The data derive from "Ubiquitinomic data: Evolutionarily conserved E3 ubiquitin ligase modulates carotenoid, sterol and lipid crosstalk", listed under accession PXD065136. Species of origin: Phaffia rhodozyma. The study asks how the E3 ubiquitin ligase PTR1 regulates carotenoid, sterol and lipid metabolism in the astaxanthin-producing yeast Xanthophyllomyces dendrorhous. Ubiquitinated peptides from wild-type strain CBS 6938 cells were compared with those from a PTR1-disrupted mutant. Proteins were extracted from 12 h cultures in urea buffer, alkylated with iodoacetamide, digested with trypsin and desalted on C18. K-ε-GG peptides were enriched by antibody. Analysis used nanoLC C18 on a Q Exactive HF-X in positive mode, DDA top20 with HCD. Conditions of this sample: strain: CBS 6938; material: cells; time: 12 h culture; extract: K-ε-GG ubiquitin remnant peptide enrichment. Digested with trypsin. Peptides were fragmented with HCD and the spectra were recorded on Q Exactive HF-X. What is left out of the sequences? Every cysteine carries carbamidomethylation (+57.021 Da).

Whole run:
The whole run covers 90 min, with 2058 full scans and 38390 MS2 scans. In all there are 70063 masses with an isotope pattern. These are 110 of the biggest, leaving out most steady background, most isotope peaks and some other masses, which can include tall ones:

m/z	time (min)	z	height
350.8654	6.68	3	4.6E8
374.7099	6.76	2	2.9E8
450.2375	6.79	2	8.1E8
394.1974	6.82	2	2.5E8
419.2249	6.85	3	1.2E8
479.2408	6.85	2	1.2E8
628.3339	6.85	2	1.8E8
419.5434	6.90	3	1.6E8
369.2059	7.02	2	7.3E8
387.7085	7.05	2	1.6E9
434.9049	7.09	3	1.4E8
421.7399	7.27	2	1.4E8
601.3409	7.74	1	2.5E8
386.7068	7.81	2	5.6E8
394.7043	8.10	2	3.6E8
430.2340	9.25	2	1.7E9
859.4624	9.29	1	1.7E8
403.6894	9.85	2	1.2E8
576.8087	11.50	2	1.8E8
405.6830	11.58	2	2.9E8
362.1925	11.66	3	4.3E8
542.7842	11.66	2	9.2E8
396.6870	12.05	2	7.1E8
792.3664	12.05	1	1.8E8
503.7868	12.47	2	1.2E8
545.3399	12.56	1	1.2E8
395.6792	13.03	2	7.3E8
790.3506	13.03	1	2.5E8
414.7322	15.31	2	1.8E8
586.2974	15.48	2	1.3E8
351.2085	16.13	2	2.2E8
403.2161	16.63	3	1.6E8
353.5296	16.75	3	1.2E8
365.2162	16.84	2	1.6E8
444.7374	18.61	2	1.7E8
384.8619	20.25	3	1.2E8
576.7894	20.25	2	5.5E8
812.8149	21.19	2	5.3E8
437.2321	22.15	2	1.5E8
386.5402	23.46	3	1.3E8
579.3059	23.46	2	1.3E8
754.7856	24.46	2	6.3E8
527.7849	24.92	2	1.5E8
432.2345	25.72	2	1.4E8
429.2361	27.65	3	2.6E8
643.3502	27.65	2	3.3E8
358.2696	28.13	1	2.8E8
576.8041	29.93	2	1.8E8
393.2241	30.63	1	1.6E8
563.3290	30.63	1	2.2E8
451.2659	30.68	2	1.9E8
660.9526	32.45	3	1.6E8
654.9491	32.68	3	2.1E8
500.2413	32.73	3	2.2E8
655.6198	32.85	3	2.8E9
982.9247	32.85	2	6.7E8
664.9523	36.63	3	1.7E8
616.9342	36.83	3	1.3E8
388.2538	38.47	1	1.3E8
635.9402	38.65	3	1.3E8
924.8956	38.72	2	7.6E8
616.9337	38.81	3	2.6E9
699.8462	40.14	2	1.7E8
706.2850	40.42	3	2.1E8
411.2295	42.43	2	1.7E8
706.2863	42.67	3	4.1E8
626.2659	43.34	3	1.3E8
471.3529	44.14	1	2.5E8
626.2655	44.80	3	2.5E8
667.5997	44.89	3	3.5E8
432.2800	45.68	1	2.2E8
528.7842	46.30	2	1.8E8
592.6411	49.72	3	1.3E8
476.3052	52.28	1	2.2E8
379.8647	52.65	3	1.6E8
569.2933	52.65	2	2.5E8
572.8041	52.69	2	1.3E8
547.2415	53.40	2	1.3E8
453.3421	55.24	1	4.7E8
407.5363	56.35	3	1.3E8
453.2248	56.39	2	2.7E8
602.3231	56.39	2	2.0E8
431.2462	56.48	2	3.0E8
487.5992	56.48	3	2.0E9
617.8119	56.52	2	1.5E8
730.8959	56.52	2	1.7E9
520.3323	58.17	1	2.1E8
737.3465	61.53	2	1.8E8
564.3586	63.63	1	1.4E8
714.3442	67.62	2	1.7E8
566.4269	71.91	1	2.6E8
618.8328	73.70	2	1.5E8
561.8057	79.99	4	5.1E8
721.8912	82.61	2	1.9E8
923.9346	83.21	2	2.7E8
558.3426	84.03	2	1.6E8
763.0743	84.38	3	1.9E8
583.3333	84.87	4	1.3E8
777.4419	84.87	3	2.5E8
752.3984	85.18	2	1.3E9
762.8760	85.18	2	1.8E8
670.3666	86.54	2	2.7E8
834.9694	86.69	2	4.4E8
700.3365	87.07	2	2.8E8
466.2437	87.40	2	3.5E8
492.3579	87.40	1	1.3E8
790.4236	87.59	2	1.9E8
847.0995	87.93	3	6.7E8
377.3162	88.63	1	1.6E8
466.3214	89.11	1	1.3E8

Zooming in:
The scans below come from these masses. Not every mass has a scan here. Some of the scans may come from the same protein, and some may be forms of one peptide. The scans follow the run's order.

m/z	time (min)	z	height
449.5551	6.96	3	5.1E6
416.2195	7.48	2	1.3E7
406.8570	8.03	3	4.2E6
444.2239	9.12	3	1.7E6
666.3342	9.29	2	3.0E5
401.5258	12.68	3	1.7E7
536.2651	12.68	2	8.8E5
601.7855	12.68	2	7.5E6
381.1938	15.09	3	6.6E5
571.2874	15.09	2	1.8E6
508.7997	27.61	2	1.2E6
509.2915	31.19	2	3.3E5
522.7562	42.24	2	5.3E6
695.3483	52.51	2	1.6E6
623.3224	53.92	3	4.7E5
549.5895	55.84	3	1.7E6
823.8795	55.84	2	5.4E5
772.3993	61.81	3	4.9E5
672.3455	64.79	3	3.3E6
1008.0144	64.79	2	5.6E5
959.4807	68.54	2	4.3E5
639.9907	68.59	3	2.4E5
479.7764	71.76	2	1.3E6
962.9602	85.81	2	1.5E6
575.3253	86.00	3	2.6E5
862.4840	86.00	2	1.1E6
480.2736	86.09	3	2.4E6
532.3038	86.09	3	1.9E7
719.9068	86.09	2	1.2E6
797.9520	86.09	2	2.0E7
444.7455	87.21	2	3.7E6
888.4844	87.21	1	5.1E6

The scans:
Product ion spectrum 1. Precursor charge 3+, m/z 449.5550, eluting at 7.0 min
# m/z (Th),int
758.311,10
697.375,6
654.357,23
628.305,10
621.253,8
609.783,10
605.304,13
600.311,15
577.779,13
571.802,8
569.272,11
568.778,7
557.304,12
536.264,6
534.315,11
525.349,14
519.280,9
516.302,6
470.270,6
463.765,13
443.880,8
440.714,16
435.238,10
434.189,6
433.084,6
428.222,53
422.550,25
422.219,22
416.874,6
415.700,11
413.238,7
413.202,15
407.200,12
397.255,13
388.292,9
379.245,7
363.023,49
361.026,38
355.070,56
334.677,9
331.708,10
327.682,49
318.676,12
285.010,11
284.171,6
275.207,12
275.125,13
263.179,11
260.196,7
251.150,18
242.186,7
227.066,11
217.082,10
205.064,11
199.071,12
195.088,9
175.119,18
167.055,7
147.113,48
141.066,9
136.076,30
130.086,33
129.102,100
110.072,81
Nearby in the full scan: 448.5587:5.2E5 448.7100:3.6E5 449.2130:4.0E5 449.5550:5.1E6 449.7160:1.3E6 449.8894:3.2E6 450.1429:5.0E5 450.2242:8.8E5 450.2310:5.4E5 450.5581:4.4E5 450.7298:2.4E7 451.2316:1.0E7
Annotated peaks: 147.11 -> y1 +K; 275.21 -> y2 +K; 388.29 -> y3 +L; 525.35 -> y4 +H; 263.18 -> y4(2+); 331.71 -> y5(2+) +H; 413.24 -> y6(2+) +Y; 463.77 -> y7(2+) +T; 571.80 -> y9(2+) +SE; 600.31 -> y10(2+) +G; 205.06 -> b2 +M(ox)G; 129.10 -> y1-H2O; 130.09 -> y1-NH3; 519.28 -> y8-H2O(2+); 141.07 -> b2-CH4SO; 621.25 -> b6-CH4SO; 758.31 -> b7-CH4SO; 428.22 -> parent-CH4SO(3+); 443.88 -> parent-NH3(3+); 379.25 -> HLK internal; 516.30 -> HHLK internal; 110.07 -> H immonium; 136.08 -> Y immonium
Putative peptide: M(ox)GSETYHHLKK - 0.99

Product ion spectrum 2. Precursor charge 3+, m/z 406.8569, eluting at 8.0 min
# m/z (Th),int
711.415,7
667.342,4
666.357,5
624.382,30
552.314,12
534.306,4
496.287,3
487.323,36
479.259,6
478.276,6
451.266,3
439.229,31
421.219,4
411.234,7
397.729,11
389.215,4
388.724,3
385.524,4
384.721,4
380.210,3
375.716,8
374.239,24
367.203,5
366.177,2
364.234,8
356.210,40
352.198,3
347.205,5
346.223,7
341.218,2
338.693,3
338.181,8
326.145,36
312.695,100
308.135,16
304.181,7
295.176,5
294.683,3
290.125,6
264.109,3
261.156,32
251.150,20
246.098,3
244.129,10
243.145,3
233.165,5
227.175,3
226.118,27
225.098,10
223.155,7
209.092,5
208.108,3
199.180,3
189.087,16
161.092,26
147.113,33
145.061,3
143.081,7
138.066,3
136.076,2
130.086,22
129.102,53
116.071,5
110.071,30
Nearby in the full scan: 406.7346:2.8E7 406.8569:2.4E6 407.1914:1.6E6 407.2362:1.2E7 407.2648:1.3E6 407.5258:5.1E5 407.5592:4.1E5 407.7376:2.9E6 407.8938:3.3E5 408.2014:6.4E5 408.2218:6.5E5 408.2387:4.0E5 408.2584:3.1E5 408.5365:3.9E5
Annotated peaks: 147.11 -> y1 +K; 534.31 -> y4 +HHL; 129.10 -> y1-H2O; 130.09 -> y1-NH3; 385.52 -> parent-CH4SO(3+); 110.07 -> H immonium; 136.08 -> Y immonium
Putative peptide: M(ox)GSETYHHLK - 0.60

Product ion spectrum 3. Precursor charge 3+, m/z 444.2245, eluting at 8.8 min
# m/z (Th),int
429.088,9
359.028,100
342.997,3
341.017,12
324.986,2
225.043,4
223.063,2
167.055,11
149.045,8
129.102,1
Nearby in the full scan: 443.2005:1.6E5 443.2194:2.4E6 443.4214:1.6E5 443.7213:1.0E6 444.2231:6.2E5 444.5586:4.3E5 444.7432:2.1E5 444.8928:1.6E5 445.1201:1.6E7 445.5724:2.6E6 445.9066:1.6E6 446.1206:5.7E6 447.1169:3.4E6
Annotated peaks: 129.10 -> y1-H2O
Putative peptide: MGSETYHHLKK - 0.60

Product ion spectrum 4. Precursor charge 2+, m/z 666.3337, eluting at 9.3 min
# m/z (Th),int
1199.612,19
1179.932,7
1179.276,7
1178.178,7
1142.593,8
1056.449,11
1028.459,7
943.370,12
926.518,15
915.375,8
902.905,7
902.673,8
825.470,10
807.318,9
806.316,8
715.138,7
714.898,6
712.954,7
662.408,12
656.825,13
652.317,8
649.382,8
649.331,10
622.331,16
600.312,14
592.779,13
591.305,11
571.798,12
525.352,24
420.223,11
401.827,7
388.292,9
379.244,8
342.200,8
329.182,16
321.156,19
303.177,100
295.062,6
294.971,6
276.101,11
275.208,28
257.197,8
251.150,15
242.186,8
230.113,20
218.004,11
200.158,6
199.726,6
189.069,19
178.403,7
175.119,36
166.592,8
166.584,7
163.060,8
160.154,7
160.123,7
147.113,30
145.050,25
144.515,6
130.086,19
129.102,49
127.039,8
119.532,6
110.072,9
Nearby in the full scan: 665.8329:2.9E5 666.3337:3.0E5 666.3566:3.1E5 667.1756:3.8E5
Annotated peaks: 147.11 -> y1 +K; 275.21 -> y2 +K; 388.29 -> y3 +L; 525.35 -> y4 +H; 662.41 -> y5 +H; 825.47 -> y6 +Y; 926.52 -> y7 +T; 1142.59 -> y9 +SE; 571.80 -> y9(2+); 1199.61 -> y10 +G; 600.31 -> y10(2+); 189.07 -> b2 +MG; 276.10 -> b3 +S; 806.32 -> b7; 943.37 -> b8 +H; 1056.45 -> b9 +L; 592.78 -> b10(2+) +K; 129.10 -> y1-H2O; 130.09 -> y1-NH3; 257.20 -> y2-H2O; 591.31 -> y10-H2O(2+); 915.38 -> a8; 1028.46 -> a9; 656.83 -> parent-H2O(2+); 379.24 -> HLK internal; 110.07 -> H immonium; 807.32 -> b7 iso1
Putative peptide: MGSETYHHLKK picked at isotope +1 - 0.99

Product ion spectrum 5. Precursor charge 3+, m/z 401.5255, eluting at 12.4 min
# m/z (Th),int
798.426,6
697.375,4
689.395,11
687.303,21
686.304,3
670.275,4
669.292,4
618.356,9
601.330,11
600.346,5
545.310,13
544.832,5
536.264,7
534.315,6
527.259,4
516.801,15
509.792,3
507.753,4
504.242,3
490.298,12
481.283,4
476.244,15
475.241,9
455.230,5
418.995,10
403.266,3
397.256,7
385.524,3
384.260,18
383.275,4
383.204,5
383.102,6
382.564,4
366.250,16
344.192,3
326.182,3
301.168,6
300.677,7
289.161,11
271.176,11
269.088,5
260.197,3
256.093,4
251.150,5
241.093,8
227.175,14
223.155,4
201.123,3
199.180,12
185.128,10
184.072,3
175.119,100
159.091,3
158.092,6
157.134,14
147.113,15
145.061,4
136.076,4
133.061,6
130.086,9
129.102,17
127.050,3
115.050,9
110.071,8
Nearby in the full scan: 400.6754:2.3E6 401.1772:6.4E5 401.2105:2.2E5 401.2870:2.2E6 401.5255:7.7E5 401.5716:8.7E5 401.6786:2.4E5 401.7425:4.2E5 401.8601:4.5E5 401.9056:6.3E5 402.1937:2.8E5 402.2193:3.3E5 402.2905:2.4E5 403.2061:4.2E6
Annotated peaks: 147.11 -> y1 +K; 260.20 -> y2 +L; 397.26 -> y3 +H; 534.32 -> y4 +H; 697.38 -> y5 +Y; 798.43 -> y6 +T; 507.75 -> y8(2+) +SE; 536.26 -> y9(2+) +G; 129.10 -> y1-H2O; 130.09 -> y1-NH3; 455.23 -> y7-H2O(2+); 527.26 -> y9-H2O(2+); 110.07 -> H immonium; 136.08 -> Y immonium
Putative peptide: MGSETYHHLK - 0.90

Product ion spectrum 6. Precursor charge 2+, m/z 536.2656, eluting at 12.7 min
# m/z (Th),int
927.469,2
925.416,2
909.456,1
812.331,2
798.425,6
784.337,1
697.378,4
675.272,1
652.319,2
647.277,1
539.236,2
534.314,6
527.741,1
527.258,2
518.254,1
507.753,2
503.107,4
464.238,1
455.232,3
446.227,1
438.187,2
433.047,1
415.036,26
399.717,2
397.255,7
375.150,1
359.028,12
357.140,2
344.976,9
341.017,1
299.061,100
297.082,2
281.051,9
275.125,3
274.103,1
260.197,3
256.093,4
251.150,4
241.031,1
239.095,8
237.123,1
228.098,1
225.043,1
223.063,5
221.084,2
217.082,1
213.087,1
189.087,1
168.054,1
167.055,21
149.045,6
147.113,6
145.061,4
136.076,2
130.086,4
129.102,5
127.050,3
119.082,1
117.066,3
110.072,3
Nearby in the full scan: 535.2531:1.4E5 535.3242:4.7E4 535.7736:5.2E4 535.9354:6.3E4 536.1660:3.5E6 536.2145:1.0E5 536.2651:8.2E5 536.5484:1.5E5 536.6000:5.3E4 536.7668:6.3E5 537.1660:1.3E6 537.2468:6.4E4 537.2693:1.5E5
Compared with scan 5, this peptide measures about 131.04 Da lighter. The two peak together, so the shorter may have broken off the longer in the ion source. The peaks in common include that scan's y1, y2, y3, y4, y5, y6 and y8(2+).
Annotated peaks: 147.11 -> y1 +K; 260.20 -> y2 +L; 397.26 -> y3 +H; 534.31 -> y4 +H; 697.38 -> y5 +Y; 798.43 -> y6 +T; 399.72 -> y6(2+); 927.47 -> y7 +E; 464.24 -> y7(2+); 507.75 -> y8(2+) +S; 145.06 -> b2 +GS; 274.10 -> b3 +E; 375.15 -> b4 +T; 675.27 -> b6 +YH; 812.33 -> b7 +H; 925.42 -> b8 +L; 129.10 -> y1-H2O; 130.09 -> y1-NH3; 909.46 -> y7-H2O; 455.23 -> y7-H2O(2+); 127.05 -> b2-H2O; 256.09 -> b3-H2O; 357.14 -> b4-H2O; 117.07 -> a2; 647.28 -> a6; 784.34 -> a7; 527.26 -> parent-H2O(2+); 438.19 -> YHH internal; 539.24 -> TYHH internal; 110.07 -> H immonium; 136.08 -> Y immonium
Putative peptide: GSETYHHLK - 0.99

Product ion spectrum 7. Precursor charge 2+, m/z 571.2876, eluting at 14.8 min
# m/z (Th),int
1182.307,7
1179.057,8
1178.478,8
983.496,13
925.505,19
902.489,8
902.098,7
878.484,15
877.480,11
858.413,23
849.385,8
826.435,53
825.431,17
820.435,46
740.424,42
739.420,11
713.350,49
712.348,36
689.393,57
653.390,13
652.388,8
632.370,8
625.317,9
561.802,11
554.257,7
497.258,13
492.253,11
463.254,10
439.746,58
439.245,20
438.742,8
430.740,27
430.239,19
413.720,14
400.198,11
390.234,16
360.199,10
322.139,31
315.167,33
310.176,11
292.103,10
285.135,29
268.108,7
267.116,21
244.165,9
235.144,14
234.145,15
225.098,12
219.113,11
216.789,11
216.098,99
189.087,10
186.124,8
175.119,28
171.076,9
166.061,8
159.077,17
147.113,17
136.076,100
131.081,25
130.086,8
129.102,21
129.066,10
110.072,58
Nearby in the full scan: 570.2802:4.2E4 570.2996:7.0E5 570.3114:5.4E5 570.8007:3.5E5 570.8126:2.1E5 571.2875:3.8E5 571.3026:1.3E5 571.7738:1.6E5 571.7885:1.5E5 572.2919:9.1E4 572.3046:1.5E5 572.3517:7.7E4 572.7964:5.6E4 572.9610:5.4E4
Annotated peaks: 147.11 -> y1 +K; 234.15 -> y2 +S; 390.23 -> y4 +GV; 632.37 -> y5 +K(gg); 689.39 -> y6 +G; 820.44 -> y7 +M; 983.50 -> y8 +Y; 492.25 -> y8(2+); 159.08 -> b2 +SA; 322.14 -> b3 +Y; 129.10 -> y1-H2O; 130.09 -> y1-NH3; 131.08 -> a2; 136.08 -> Y immonium
Putative peptide: SAYMGK(gg)GVSK - 0.99

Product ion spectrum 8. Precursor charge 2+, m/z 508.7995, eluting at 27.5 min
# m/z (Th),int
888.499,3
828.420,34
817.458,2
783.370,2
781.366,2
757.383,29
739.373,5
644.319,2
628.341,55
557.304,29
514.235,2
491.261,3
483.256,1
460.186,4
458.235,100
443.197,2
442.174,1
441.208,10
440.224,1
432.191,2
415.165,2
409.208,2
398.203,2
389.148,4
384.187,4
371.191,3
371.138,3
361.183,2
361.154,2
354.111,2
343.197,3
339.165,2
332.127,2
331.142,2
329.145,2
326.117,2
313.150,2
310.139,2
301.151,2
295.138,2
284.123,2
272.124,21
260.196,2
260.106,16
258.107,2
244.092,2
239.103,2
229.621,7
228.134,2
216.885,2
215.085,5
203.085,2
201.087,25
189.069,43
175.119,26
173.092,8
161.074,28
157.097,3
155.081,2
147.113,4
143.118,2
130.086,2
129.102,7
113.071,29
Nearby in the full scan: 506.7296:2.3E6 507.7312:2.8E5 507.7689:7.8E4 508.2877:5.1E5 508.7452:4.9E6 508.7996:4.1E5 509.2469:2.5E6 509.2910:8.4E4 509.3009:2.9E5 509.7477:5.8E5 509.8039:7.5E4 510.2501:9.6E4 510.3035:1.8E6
Annotated peaks: 147.11 -> y1 +K; 260.20 -> y2 +L; 817.46 -> y7; 888.50 -> y8 +A; 644.32 -> b6; 129.10 -> y1-H2O; 130.09 -> y1-NH3
Putative peptide: KACNGLLLK - 0.90
Probable second peptide in the scan: GMAEAVPADR (2+, m/z 508.75): 175.12 -> y1; 189.07 -> b2; 260.11 -> b3; 361.18 -> y3; 389.15 -> b4; 458.24 -> y4; 460.19 -> b5; 557.30 -> y5; 628.34 -> y6; 757.38 -> y7; 828.42 -> y8

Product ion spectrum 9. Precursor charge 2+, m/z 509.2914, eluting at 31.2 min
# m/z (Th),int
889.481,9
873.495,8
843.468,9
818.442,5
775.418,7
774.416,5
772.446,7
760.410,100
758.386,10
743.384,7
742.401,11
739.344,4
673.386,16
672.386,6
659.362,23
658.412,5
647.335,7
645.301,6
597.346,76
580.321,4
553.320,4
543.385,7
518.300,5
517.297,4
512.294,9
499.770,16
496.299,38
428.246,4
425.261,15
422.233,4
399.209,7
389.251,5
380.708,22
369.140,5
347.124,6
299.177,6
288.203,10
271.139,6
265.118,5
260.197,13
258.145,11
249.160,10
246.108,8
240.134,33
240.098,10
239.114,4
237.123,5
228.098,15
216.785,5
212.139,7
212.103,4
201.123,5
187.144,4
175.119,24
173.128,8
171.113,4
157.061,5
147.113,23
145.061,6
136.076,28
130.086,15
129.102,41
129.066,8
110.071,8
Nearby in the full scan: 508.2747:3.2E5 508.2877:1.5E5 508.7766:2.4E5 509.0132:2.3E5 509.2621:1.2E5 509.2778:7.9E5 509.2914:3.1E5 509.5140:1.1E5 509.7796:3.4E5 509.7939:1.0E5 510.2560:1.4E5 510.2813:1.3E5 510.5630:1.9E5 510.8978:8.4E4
Relative to scan 8, the neutral mass is about 0.98 Da heavier. The peaks in common include scan 8's y1 and y2. Shifted by that mass: scan 8's b6 to 645.30, y7 to 818.44, y8 to 889.48.
Annotated peaks: 147.11 -> y1 +K; 260.20 -> y2 +L; 543.39 -> y5 +GLL; 658.41 -> y6 +N(deam); 818.44 -> y7 +C; 889.48 -> y8 +A; 645.30 -> b6; 758.39 -> b7 +L; 129.10 -> y1-H2O; 130.09 -> y1-NH3
Putative peptide: KACN(deam)GLLLK - 0.90

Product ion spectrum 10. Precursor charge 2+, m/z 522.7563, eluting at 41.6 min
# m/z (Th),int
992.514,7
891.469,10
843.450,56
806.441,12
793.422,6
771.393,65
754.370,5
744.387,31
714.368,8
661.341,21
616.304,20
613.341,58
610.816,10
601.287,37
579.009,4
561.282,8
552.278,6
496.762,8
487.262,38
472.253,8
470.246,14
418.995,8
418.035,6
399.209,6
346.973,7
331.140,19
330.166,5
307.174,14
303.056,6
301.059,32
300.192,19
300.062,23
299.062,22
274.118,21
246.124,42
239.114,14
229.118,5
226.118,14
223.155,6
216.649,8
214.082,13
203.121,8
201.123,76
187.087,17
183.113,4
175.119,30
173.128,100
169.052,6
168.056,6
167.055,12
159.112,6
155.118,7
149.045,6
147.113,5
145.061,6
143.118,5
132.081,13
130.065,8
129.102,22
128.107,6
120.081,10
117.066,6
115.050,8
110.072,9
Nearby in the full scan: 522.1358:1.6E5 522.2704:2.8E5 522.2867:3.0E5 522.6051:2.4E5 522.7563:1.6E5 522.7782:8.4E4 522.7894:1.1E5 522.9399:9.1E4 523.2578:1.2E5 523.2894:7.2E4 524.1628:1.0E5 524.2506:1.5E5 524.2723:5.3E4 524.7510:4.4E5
Annotated peaks: 175.12 -> y1 +R; 399.21 -> y3 +SH; 470.25 -> y4 +A; 601.29 -> y5 +M; 714.37 -> y6 +I; 771.39 -> y7 +G; 274.12 -> b2 +SW; 331.14 -> b3 +G; 754.37 -> y7-NH3; 246.12 -> a2; 110.07 -> H immonium
Putative peptide: SWGIMASHR - 0.99

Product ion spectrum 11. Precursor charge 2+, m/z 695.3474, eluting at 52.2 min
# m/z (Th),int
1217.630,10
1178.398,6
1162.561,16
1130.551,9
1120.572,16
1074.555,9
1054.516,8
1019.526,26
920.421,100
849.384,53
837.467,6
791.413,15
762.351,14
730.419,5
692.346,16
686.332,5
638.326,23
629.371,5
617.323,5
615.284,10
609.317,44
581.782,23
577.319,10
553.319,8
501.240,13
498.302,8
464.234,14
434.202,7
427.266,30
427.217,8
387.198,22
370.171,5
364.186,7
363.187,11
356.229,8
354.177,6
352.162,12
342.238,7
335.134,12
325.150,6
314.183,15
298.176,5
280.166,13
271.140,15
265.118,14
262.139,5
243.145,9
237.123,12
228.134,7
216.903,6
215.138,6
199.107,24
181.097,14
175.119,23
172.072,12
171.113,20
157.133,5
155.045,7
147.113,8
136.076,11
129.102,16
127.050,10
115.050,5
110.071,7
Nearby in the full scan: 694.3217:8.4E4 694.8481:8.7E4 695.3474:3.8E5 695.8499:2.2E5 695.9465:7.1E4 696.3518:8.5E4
Annotated peaks: 147.11 -> y1 +K; 262.14 -> y2 +D; 363.19 -> y3 +T; 464.23 -> y4 +T; 577.32 -> y5 +I; 692.35 -> y6 +D; 791.41 -> y7 +V; 1019.53 -> y9 +VE; 1120.57 -> y10 +T; 1217.63 -> y11 +P; 609.32 -> y11(2+); 172.07 -> b2 +GN; 370.17 -> b4 +PT; 129.10 -> y1-H2O; 155.05 -> b2-NH3; 352.16 -> b4-H2O; 686.33 -> parent-NH3(2+); 280.17 -> PTV-H2O internal; 298.18 -> PTV internal; 427.22 -> PTVE internal
Putative peptide: GNPTVEVDITTDK picked at isotope +1 - 0.99

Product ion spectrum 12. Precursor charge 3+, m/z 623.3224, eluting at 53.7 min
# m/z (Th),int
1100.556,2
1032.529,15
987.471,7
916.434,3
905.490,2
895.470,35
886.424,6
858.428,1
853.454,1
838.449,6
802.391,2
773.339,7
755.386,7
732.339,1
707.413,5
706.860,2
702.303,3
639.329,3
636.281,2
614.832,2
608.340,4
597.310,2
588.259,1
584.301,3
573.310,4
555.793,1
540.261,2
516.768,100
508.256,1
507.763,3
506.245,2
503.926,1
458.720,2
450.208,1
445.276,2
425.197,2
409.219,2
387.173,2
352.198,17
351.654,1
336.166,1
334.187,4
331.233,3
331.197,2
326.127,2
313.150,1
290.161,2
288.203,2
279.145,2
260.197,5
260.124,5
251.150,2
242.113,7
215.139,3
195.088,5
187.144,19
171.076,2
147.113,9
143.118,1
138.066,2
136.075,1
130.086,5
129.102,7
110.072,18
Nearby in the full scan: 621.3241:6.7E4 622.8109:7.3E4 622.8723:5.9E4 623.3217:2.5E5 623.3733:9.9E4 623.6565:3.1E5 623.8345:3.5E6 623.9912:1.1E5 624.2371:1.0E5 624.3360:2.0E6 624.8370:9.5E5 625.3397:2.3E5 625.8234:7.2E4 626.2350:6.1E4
Annotated peaks: 288.20 -> y2 +LR; 853.45 -> y7; 555.79 -> y10(2+) +TGV; 706.86 -> y14(2+); 755.39 -> y15(2+) +P; 260.12 -> b3 +TSA; 916.43 -> b11; 171.08 -> b2-H2O; 242.11 -> b3-H2O; 110.07 -> H immonium
Putative peptide: TSAVPSGASTGVHEAVELR - 0.90

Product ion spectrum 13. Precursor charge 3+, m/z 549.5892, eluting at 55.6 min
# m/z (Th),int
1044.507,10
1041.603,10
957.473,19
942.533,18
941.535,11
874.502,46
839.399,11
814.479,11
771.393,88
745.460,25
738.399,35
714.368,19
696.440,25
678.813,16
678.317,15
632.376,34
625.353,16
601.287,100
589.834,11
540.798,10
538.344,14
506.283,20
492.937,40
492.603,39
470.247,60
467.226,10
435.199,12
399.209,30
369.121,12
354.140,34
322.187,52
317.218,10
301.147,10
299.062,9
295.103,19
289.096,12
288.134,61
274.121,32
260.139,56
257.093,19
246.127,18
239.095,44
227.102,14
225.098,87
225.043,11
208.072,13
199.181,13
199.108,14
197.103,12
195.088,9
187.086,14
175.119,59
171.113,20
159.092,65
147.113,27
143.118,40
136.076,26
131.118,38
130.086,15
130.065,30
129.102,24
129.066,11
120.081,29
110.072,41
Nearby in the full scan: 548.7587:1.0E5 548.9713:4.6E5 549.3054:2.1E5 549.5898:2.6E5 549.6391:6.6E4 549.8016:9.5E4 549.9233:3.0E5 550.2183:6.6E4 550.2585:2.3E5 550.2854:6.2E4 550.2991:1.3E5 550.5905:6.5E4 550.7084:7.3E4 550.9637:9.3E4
Relative to scan 10, this peptide measures about 602.25 Da heavier. Recurring here: that scan's y1, y3, y4, y5, y6 and y7.
Annotated peaks: 175.12 -> y1 +R; 399.21 -> y3 +SH; 470.25 -> y4 +A; 601.29 -> y5 +M; 301.15 -> y5(2+); 714.37 -> y6 +I; 771.39 -> y7 +G; 957.47 -> y8 +W; 1044.51 -> y9 +S; 274.12 -> b2 +LC; 678.32 -> y12-H2O(2+); 678.81 -> y12-NH3(2+); 246.13 -> a2; 110.07 -> H immonium; 159.09 -> W immonium
Putative peptide: LCQSNSWGIMASHR - 0.99

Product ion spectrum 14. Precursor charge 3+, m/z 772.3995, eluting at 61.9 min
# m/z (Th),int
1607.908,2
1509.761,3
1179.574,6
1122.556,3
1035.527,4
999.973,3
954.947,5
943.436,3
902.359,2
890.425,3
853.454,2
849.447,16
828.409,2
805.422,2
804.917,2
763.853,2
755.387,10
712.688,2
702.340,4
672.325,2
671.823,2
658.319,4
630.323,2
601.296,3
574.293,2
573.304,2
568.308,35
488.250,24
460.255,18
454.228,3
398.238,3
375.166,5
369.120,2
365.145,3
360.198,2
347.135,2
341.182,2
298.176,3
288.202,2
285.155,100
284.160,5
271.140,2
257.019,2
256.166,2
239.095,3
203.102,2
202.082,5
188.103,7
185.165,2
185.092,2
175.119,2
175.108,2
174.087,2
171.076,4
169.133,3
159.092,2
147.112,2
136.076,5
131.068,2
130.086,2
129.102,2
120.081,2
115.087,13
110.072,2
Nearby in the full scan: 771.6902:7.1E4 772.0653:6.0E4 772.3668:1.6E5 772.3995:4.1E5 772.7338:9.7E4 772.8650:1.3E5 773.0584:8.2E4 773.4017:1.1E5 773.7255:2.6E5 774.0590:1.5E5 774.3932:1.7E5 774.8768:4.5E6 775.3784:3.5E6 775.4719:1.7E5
Annotated peaks: 175.12 -> y1 +R; 288.20 -> y2 +L; 853.45 -> y7; 1509.76 -> y15; 755.39 -> y15(2+); 804.92 -> y16(2+) +V; 805.42 -> b7; 110.07 -> H immonium; 120.08 -> F immonium
Putative peptide: GK(gg)FTSAVPSGASTGVHEAVELR picked at isotope +1 - 0.60

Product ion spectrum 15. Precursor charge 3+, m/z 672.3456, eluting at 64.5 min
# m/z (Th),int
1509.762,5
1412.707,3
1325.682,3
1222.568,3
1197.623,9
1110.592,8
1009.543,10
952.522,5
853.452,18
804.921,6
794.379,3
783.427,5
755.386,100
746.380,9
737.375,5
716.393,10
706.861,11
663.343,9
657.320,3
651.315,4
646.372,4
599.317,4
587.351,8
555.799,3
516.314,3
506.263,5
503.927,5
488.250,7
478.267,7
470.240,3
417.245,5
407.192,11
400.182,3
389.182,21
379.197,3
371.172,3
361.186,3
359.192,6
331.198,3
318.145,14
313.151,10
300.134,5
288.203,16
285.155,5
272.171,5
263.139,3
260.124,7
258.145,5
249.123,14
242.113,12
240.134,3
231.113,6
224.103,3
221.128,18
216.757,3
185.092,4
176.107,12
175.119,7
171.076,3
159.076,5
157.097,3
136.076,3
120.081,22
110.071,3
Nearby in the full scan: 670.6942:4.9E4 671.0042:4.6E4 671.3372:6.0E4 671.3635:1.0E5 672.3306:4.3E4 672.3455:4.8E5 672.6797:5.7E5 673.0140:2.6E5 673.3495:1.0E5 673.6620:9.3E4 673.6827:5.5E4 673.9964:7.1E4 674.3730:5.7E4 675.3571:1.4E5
Against scan 12, the neutral mass is about 147.07 Da heavier. Recurring here: that scan's y2, y7, y10(2+), y14(2+) and y15(2+). Shifted by that mass: scan 12's b3 to 407.19 (b4 here).
Annotated peaks: 175.12 -> y1 +R; 288.20 -> y2 +L; 417.25 -> y3 +E; 516.31 -> y4 +V; 587.35 -> y5 +A; 716.39 -> y6 +E; 853.45 -> y7 +H; 952.52 -> y8 +V; 1009.54 -> y9 +G; 1110.59 -> y10 +T; 555.80 -> y10(2+); 1197.62 -> y11 +S; 599.32 -> y11(2+); 1325.68 -> y13 +GA; 663.34 -> y13(2+); 1412.71 -> y14 +S; 706.86 -> y14(2+); 1509.76 -> y15 +P; 755.39 -> y15(2+); 804.92 -> y16(2+) +V; 249.12 -> b2 +FT; 407.19 -> b4 +SA; 506.26 -> b5 +V; 746.38 -> y15-H2O(2+); 231.11 -> b2-H2O; 318.15 -> b3-H2O; 389.18 -> b4-H2O; 488.25 -> b5-H2O; 221.13 -> a2; 379.20 -> a4; 478.27 -> a5; 157.10 -> GV internal; 159.08 -> SA internal; 185.09 -> PS internal; 224.10 -> PSG-H2O internal; 240.13 -> SAV-H2O internal; 242.11 -> PSG internal; 258.15 -> SAV internal; 260.12 -> TSA internal; 313.15 -> PSGA internal; 359.19 -> TSAV internal; 400.18 -> PSGAS internal; 110.07 -> H immonium; 120.08 -> F immonium
Putative peptide: FTSAVPSGASTGVHEAVELR - 0.99

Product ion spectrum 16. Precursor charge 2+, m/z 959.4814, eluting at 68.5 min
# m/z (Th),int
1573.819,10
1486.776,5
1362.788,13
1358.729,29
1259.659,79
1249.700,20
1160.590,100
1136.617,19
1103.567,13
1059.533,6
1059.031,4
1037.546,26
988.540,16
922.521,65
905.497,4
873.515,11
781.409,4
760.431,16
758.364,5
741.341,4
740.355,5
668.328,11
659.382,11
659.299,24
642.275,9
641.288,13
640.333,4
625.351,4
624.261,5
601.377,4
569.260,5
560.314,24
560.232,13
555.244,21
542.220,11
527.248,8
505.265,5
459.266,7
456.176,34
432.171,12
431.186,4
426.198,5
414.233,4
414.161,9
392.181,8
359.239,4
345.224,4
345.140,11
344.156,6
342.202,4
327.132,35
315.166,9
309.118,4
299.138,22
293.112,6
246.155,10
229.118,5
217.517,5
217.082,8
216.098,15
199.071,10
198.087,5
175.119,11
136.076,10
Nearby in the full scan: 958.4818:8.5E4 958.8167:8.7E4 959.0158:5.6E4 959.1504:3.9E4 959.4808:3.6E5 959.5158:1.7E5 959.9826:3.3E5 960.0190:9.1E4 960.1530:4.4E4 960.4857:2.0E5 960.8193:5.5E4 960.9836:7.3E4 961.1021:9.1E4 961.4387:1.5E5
Annotated peaks: 175.12 -> y1 +R; 246.16 -> y2 +A; 345.22 -> y3 +V; 459.27 -> y4 +N; 560.31 -> y5 +T; 659.38 -> y6 +V; 760.43 -> y7 +T; 873.52 -> y8 +L; 988.54 -> y9 +D; 1103.57 -> y10 +D; 1160.59 -> y11 +G; 1259.66 -> y12 +V; 1358.73 -> y13 +V; 1486.78 -> y14 +Q; 1573.82 -> y15 +S; 217.08 -> b2 +DT; 345.14 -> b3 +Q; 432.17 -> b4 +S; 560.23 -> b5 +Q; 659.30 -> b6 +V; 758.36 -> b7 +V; 199.07 -> b2-H2O; 327.13 -> b3-H2O; 414.16 -> b4-H2O; 542.22 -> b5-H2O; 641.29 -> b6-H2O; 642.28 -> b6-NH3; 740.36 -> b7-H2O; 741.34 -> b7-NH3; 198.09 -> QS-H2O internal; 216.10 -> QS internal; 229.12 -> DL internal; 315.17 -> SQV internal; 344.16 -> QSQ internal; 414.23 -> SQVV internal
Putative peptide: DTQSQVVGDDLTVTNVAR - 0.99

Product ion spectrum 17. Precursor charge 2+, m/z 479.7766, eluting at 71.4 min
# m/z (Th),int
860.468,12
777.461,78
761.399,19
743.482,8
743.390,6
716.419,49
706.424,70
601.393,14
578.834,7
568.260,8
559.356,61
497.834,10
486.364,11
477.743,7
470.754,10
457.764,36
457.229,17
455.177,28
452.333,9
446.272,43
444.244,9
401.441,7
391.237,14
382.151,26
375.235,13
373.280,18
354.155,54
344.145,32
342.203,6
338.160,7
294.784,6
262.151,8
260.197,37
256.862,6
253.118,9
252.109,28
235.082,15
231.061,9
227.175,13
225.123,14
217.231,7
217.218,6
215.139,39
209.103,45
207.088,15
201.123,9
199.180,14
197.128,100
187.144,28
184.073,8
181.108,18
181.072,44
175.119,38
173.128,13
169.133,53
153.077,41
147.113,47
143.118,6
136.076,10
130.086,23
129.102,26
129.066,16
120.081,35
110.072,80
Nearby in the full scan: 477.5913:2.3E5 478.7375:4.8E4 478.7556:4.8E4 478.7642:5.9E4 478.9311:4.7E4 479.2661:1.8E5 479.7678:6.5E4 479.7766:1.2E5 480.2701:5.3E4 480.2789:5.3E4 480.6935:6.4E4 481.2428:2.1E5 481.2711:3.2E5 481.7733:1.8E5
Annotated peaks: 147.11 -> y1 +K; 260.20 -> y2 +I; 373.28 -> y3 +L; 486.36 -> y4 +L; 601.39 -> y5 +D; 716.42 -> y6 +D; 129.10 -> y1-H2O; 130.09 -> y1-NH3; 225.12 -> b2-H2O; 455.18 -> b4-H2O; 568.26 -> b5-H2O; 215.14 -> a2
Putative peptide: EIDDLLIK - 0.99

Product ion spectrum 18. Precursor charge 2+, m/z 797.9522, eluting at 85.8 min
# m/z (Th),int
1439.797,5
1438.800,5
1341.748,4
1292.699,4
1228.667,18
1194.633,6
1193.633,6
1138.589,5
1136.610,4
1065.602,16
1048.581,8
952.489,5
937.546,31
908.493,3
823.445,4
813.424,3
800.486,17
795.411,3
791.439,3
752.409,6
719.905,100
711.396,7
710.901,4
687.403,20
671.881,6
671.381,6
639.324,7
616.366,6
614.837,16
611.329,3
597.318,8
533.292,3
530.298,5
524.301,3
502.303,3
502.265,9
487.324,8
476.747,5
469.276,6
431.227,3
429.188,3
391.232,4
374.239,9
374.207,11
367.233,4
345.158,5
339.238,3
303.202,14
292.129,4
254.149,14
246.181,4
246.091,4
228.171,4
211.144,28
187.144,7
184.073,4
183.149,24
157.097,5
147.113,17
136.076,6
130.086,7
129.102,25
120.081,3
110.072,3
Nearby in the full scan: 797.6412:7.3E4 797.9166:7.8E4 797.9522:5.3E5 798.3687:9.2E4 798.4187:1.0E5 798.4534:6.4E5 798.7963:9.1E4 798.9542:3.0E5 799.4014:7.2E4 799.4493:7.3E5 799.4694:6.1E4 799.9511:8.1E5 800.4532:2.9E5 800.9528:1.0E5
Annotated peaks: 147.11 -> y1 +K; 246.18 -> y2 +V; 303.20 -> y3 +G; 374.24 -> y4 +A; 487.32 -> y5 +L; 616.37 -> y6 +E; 687.40 -> y7 +A; 800.49 -> y8 +L; 937.55 -> y9 +H; 469.28 -> y9(2+); 1065.60 -> y10 +Q; 1228.67 -> y11 +Y; 614.84 -> y11(2+); 1341.75 -> y12 +L; 671.38 -> y12(2+); 1438.80 -> y13 +P; 719.91 -> y13(2+); 157.10 -> b2 +GV; 254.15 -> b3 +P; 367.23 -> b4 +L; 530.30 -> b5 +Y; 795.41 -> b7 +QH; 908.49 -> b8 +L; 611.33 -> b11(2+) +AEL; 1292.70 -> b12 +A; 130.09 -> y1-NH3; 228.17 -> y2-H2O; 1048.58 -> y10-NH3; 524.30 -> y10-H2O(2+); 710.90 -> y13-H2O(2+); 711.40 -> y13-NH3(2+); 129.10 -> a2; 339.24 -> a4; 502.30 -> a5; 183.15 -> PL-CO internal; 211.14 -> PL internal; 292.13 -> YQ internal; 374.21 -> PLY internal; 429.19 -> YQH internal; 502.27 -> PLYQ internal; 639.32 -> PLYQH internal; 752.41 -> PLYQHL internal; 110.07 -> H immonium; 136.08 -> Y immonium; 671.88 -> y12(2+) iso1; 1439.80 -> y13 iso1
Putative peptide: GVPLYQHLAELAGVK - 0.99

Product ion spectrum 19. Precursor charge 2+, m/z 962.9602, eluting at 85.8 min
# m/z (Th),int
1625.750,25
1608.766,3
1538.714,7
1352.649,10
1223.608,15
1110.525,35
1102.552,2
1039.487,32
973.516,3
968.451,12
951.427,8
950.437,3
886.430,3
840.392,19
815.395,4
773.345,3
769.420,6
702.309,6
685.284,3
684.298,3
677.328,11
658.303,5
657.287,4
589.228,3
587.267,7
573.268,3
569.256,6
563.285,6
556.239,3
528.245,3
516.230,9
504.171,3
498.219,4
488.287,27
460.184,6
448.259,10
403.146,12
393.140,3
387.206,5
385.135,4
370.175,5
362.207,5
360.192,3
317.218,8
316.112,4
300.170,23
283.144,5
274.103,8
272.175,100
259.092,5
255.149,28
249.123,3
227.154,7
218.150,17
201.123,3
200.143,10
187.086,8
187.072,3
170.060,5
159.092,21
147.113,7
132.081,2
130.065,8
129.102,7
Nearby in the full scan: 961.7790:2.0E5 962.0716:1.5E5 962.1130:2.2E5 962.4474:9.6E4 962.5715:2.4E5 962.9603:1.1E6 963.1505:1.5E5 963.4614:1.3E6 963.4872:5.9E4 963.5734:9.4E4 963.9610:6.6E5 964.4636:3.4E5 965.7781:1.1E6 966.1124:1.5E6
Annotated peaks: 147.11 -> y1 +K; 218.15 -> y2 +A; 317.22 -> y3 +V; 448.26 -> y4 +M; 563.29 -> y5 +D; 677.33 -> y6 +N; 840.39 -> y7 +Y; 968.45 -> y8 +Q; 1039.49 -> y9 +A; 1110.53 -> y10 +A; 1223.61 -> y11 +L; 1352.65 -> y12 +E; 1538.71 -> y14 +GE; 1625.75 -> y15 +S; 300.17 -> b2 +WI; 387.21 -> b3 +S; 573.27 -> b5 +GE; 702.31 -> b6 +E; 815.40 -> b7 +L; 886.43 -> b8 +A; 129.10 -> y1-H2O; 201.12 -> y2-NH3; 950.44 -> y8-H2O; 951.43 -> y8-NH3; 684.30 -> b6-H2O; 272.18 -> a2; 187.07 -> GE internal; 259.09 -> EE internal; 274.10 -> SGE internal; 316.11 -> GEE internal; 393.14 -> YND internal; 403.15 -> SGEE internal; 460.18 -> NDMV internal; 159.09 -> W immonium
Putative peptide: WISGEELAAQYNDMVAK - 0.99

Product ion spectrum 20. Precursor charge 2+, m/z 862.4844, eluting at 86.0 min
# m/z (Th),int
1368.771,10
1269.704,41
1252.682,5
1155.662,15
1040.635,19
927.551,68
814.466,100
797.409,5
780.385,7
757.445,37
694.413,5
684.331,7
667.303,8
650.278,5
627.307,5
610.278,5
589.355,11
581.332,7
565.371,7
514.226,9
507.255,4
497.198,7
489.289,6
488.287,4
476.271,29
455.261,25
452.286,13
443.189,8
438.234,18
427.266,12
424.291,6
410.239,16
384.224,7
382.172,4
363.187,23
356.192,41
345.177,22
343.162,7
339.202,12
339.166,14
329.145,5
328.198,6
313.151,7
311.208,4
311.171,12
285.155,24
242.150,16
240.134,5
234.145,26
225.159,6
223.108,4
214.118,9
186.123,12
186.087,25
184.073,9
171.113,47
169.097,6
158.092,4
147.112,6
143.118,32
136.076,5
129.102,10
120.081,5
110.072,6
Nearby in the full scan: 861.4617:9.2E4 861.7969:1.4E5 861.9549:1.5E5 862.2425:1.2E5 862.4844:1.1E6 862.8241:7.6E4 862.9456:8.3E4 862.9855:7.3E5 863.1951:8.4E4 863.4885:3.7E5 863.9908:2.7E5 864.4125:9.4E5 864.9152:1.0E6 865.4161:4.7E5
Annotated peaks: 147.11 -> y1 +K; 234.15 -> y2 +S; 363.19 -> y3 +E; 476.27 -> y4 +I; 589.36 -> y5 +L; 757.45 -> y7 +PA; 814.47 -> y8 +G; 927.55 -> y9 +L; 1040.64 -> y10 +I; 1155.66 -> y11 +D; 1269.70 -> y12 +N; 1368.77 -> y13 +V; 171.11 -> b2 +AV; 242.15 -> b3 +A; 356.19 -> b4 +N; 455.26 -> b5 +V; 684.33 -> b7 +ND; 797.41 -> b8 +I; 129.10 -> y1-H2O; 345.18 -> y3-H2O; 1252.68 -> y12-NH3; 339.17 -> b4-NH3; 438.23 -> b5-NH3; 667.30 -> b7-NH3; 780.39 -> b8-NH3; 143.12 -> a2; 328.20 -> a4; 427.27 -> a5; 158.09 -> AN-CO internal; 169.10 -> PA internal; 186.09 -> AN internal; 186.12 -> NV-CO internal; 214.12 -> NV internal; 285.16 -> VAN internal; 329.15 -> VND internal; 339.20 -> LGPA internal; 343.16 -> NDI internal; 384.22 -> VANV internal; 443.19 -> NVND internal
Putative peptide: AVANVNDILGPALIESK - 0.99

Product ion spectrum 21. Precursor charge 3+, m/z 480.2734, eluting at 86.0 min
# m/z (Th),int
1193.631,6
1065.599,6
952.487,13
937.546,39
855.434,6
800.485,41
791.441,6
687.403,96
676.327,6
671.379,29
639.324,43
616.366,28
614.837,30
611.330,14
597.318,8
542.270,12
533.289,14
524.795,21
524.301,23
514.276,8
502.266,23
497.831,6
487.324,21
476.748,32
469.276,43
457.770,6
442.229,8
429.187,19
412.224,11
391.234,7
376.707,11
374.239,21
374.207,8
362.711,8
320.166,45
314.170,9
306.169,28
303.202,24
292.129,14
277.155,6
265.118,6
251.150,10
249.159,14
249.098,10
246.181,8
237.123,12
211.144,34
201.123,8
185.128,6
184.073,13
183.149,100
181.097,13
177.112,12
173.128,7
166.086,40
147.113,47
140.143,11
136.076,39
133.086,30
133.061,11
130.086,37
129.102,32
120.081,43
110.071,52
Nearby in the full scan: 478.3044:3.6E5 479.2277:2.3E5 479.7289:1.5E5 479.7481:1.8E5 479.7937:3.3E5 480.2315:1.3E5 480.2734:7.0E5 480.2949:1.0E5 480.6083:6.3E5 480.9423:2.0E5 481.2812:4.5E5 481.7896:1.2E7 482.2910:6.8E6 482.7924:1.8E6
Against scan 18, the neutral mass is about 156.09 Da lighter. The two peak together, so the shorter may have broken off the longer in the ion source. Shared peaks include scan 18's y6, y7, y8, y9, y9(2+), y10, y11(2+) and y12(2+). Moved by the same mass, divided by the ion's charge: that scan's b4 to 211.14 (b2 here), b5 to 374.21 (b3 here), b7 to 639.32 (b5 here), b11(2+) to 533.29 (b9(2+) here).
Annotated peaks: 147.11 -> y1 +K; 246.18 -> y2 +V; 303.20 -> y3 +G; 374.24 -> y4 +A; 487.32 -> y5 +L; 616.37 -> y6 +E; 687.40 -> y7 +A; 800.49 -> y8 +L; 937.55 -> y9 +H; 469.28 -> y9(2+); 1065.60 -> y10 +Q; 614.84 -> y11(2+) +Y; 671.38 -> y12(2+) +L; 211.14 -> b2 +PL; 374.21 -> b3 +Y; 502.27 -> b4 +Q; 639.32 -> b5 +H; 320.17 -> b5(2+); 376.71 -> b6(2+) +L; 412.22 -> b7(2+) +A; 952.49 -> b8 +E; 476.75 -> b8(2+); 533.29 -> b9(2+) +L; 1193.63 -> b11 +AG; 597.32 -> b11(2+); 129.10 -> y1-H2O; 130.09 -> y1-NH3; 524.30 -> y10-H2O(2+); 524.80 -> y10-NH3(2+); 183.15 -> a2; 611.33 -> a5; 185.13 -> LA internal; 249.16 -> LY-CO internal; 251.15 -> HL internal; 277.16 -> LY internal; 292.13 -> YQ internal; 314.17 -> LAE internal; 429.19 -> YQH internal; 542.27 -> LYQH internal; 110.07 -> H immonium; 136.08 -> Y immonium
Putative peptide: PLYQHLAELAGVK - 0.99

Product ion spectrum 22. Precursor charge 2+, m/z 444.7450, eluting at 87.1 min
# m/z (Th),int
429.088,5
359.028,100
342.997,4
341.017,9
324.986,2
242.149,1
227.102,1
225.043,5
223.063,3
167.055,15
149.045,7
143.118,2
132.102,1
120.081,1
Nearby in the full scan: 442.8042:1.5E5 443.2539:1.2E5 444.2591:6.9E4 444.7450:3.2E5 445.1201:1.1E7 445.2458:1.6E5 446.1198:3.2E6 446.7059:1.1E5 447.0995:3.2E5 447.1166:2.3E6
Annotated peaks: 132.10 -> y1 +L; 242.15 -> b3 +GLA; 143.12 -> a2; 120.08 -> F immonium
Putative peptide: GLAAPEFAL - 0.90

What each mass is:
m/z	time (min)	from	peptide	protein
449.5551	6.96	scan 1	M(ox)GSETYHHLKK	phosphopyruvate hydratase (A0A0F7SMS0)
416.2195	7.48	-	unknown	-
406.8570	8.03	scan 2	M(ox)GSETYHHLK (uncertain)	phosphopyruvate hydratase (A0A0F7SMS0), if the peptide is right
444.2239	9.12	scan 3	MGSETYHHLKK (uncertain)	phosphopyruvate hydratase (A0A0F7SMS0), if the peptide is right
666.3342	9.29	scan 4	MGSETYHHLKK picked at isotope +1	phosphopyruvate hydratase (A0A0F7SMS0)
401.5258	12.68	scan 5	MGSETYHHLK	phosphopyruvate hydratase (A0A0F7SMS0)
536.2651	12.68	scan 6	GSETYHHLK	phosphopyruvate hydratase (A0A0F7SMS0)
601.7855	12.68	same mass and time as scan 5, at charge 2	MGSETYHHLK	phosphopyruvate hydratase (A0A0F7SMS0)
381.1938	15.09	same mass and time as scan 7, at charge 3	SAYMGK(gg)GVSK	phosphopyruvate hydratase (A0A0F7SMS0)
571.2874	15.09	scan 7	SAYMGK(gg)GVSK	phosphopyruvate hydratase (A0A0F7SMS0)
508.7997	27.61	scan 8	KACNGLLLK	phosphopyruvate hydratase (A0A0F7SMS0)
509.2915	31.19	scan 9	KACN(deam)GLLLK	phosphopyruvate hydratase (A0A0F7SMS0)
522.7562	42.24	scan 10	SWGIMASHR	phosphopyruvate hydratase (A0A0F7SMS0)
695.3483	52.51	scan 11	GNPTVEVDITTDK picked at isotope +1	phosphopyruvate hydratase (A0A0F7SMS0)
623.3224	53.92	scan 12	TSAVPSGASTGVHEAVELR	phosphopyruvate hydratase (A0A0F7SMS0)
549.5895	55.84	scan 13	LCQSNSWGIMASHR	phosphopyruvate hydratase (A0A0F7SMS0)
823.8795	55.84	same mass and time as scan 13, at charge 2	LCQSNSWGIMASHR	phosphopyruvate hydratase (A0A0F7SMS0)
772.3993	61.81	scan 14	GK(gg)FTSAVPSGASTGVHEAVELR picked at isotope +1 (uncertain)	phosphopyruvate hydratase (A0A0F7SMS0), if the peptide is right
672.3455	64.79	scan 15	FTSAVPSGASTGVHEAVELR	phosphopyruvate hydratase (A0A0F7SMS0)
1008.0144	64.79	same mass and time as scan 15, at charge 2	FTSAVPSGASTGVHEAVELR	phosphopyruvate hydratase (A0A0F7SMS0)
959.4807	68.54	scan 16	DTQSQVVGDDLTVTNVAR	phosphopyruvate hydratase (A0A0F7SMS0)
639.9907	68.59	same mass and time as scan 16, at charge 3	DTQSQVVGDDLTVTNVAR	phosphopyruvate hydratase (A0A0F7SMS0)
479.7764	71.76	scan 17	EIDDLLIK	phosphopyruvate hydratase (A0A0F7SMS0)
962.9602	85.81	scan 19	WISGEELAAQYNDMVAK	phosphopyruvate hydratase (A0A0F7SMS0)
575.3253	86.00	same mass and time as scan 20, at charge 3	AVANVNDILGPALIESK	phosphopyruvate hydratase (A0A0F7SMS0)
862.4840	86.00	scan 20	AVANVNDILGPALIESK	phosphopyruvate hydratase (A0A0F7SMS0)
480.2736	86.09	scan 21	PLYQHLAELAGVK	phosphopyruvate hydratase (A0A0F7SMS0)
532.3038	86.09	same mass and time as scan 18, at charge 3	GVPLYQHLAELAGVK	phosphopyruvate hydratase (A0A0F7SMS0)
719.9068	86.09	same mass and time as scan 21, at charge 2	PLYQHLAELAGVK	phosphopyruvate hydratase (A0A0F7SMS0)
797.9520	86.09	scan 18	GVPLYQHLAELAGVK	phosphopyruvate hydratase (A0A0F7SMS0)
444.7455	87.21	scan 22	GLAAPEFAL	phosphopyruvate hydratase (A0A0F7SMS0)
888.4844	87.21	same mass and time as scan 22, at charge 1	GLAAPEFAL	phosphopyruvate hydratase (A0A0F7SMS0)

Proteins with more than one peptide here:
- Scans 1, 4, 5, 6, 7, 8, 9, 10, 11, 12, 13, 15, 16, 17, 18, 19, 20, 21 and 22: 17 peptides of phosphopyruvate hydratase (A0A0F7SMS0, Phaffia rhodozyma). These scans cover residues 16-28, 31-50, 55-81, 89-96, 127-141, 185-195, 272-288, 312-329, 337-345, 361-374 and 437-445 of its 445 residues. Scans 2, 3 and 14 may belong here too.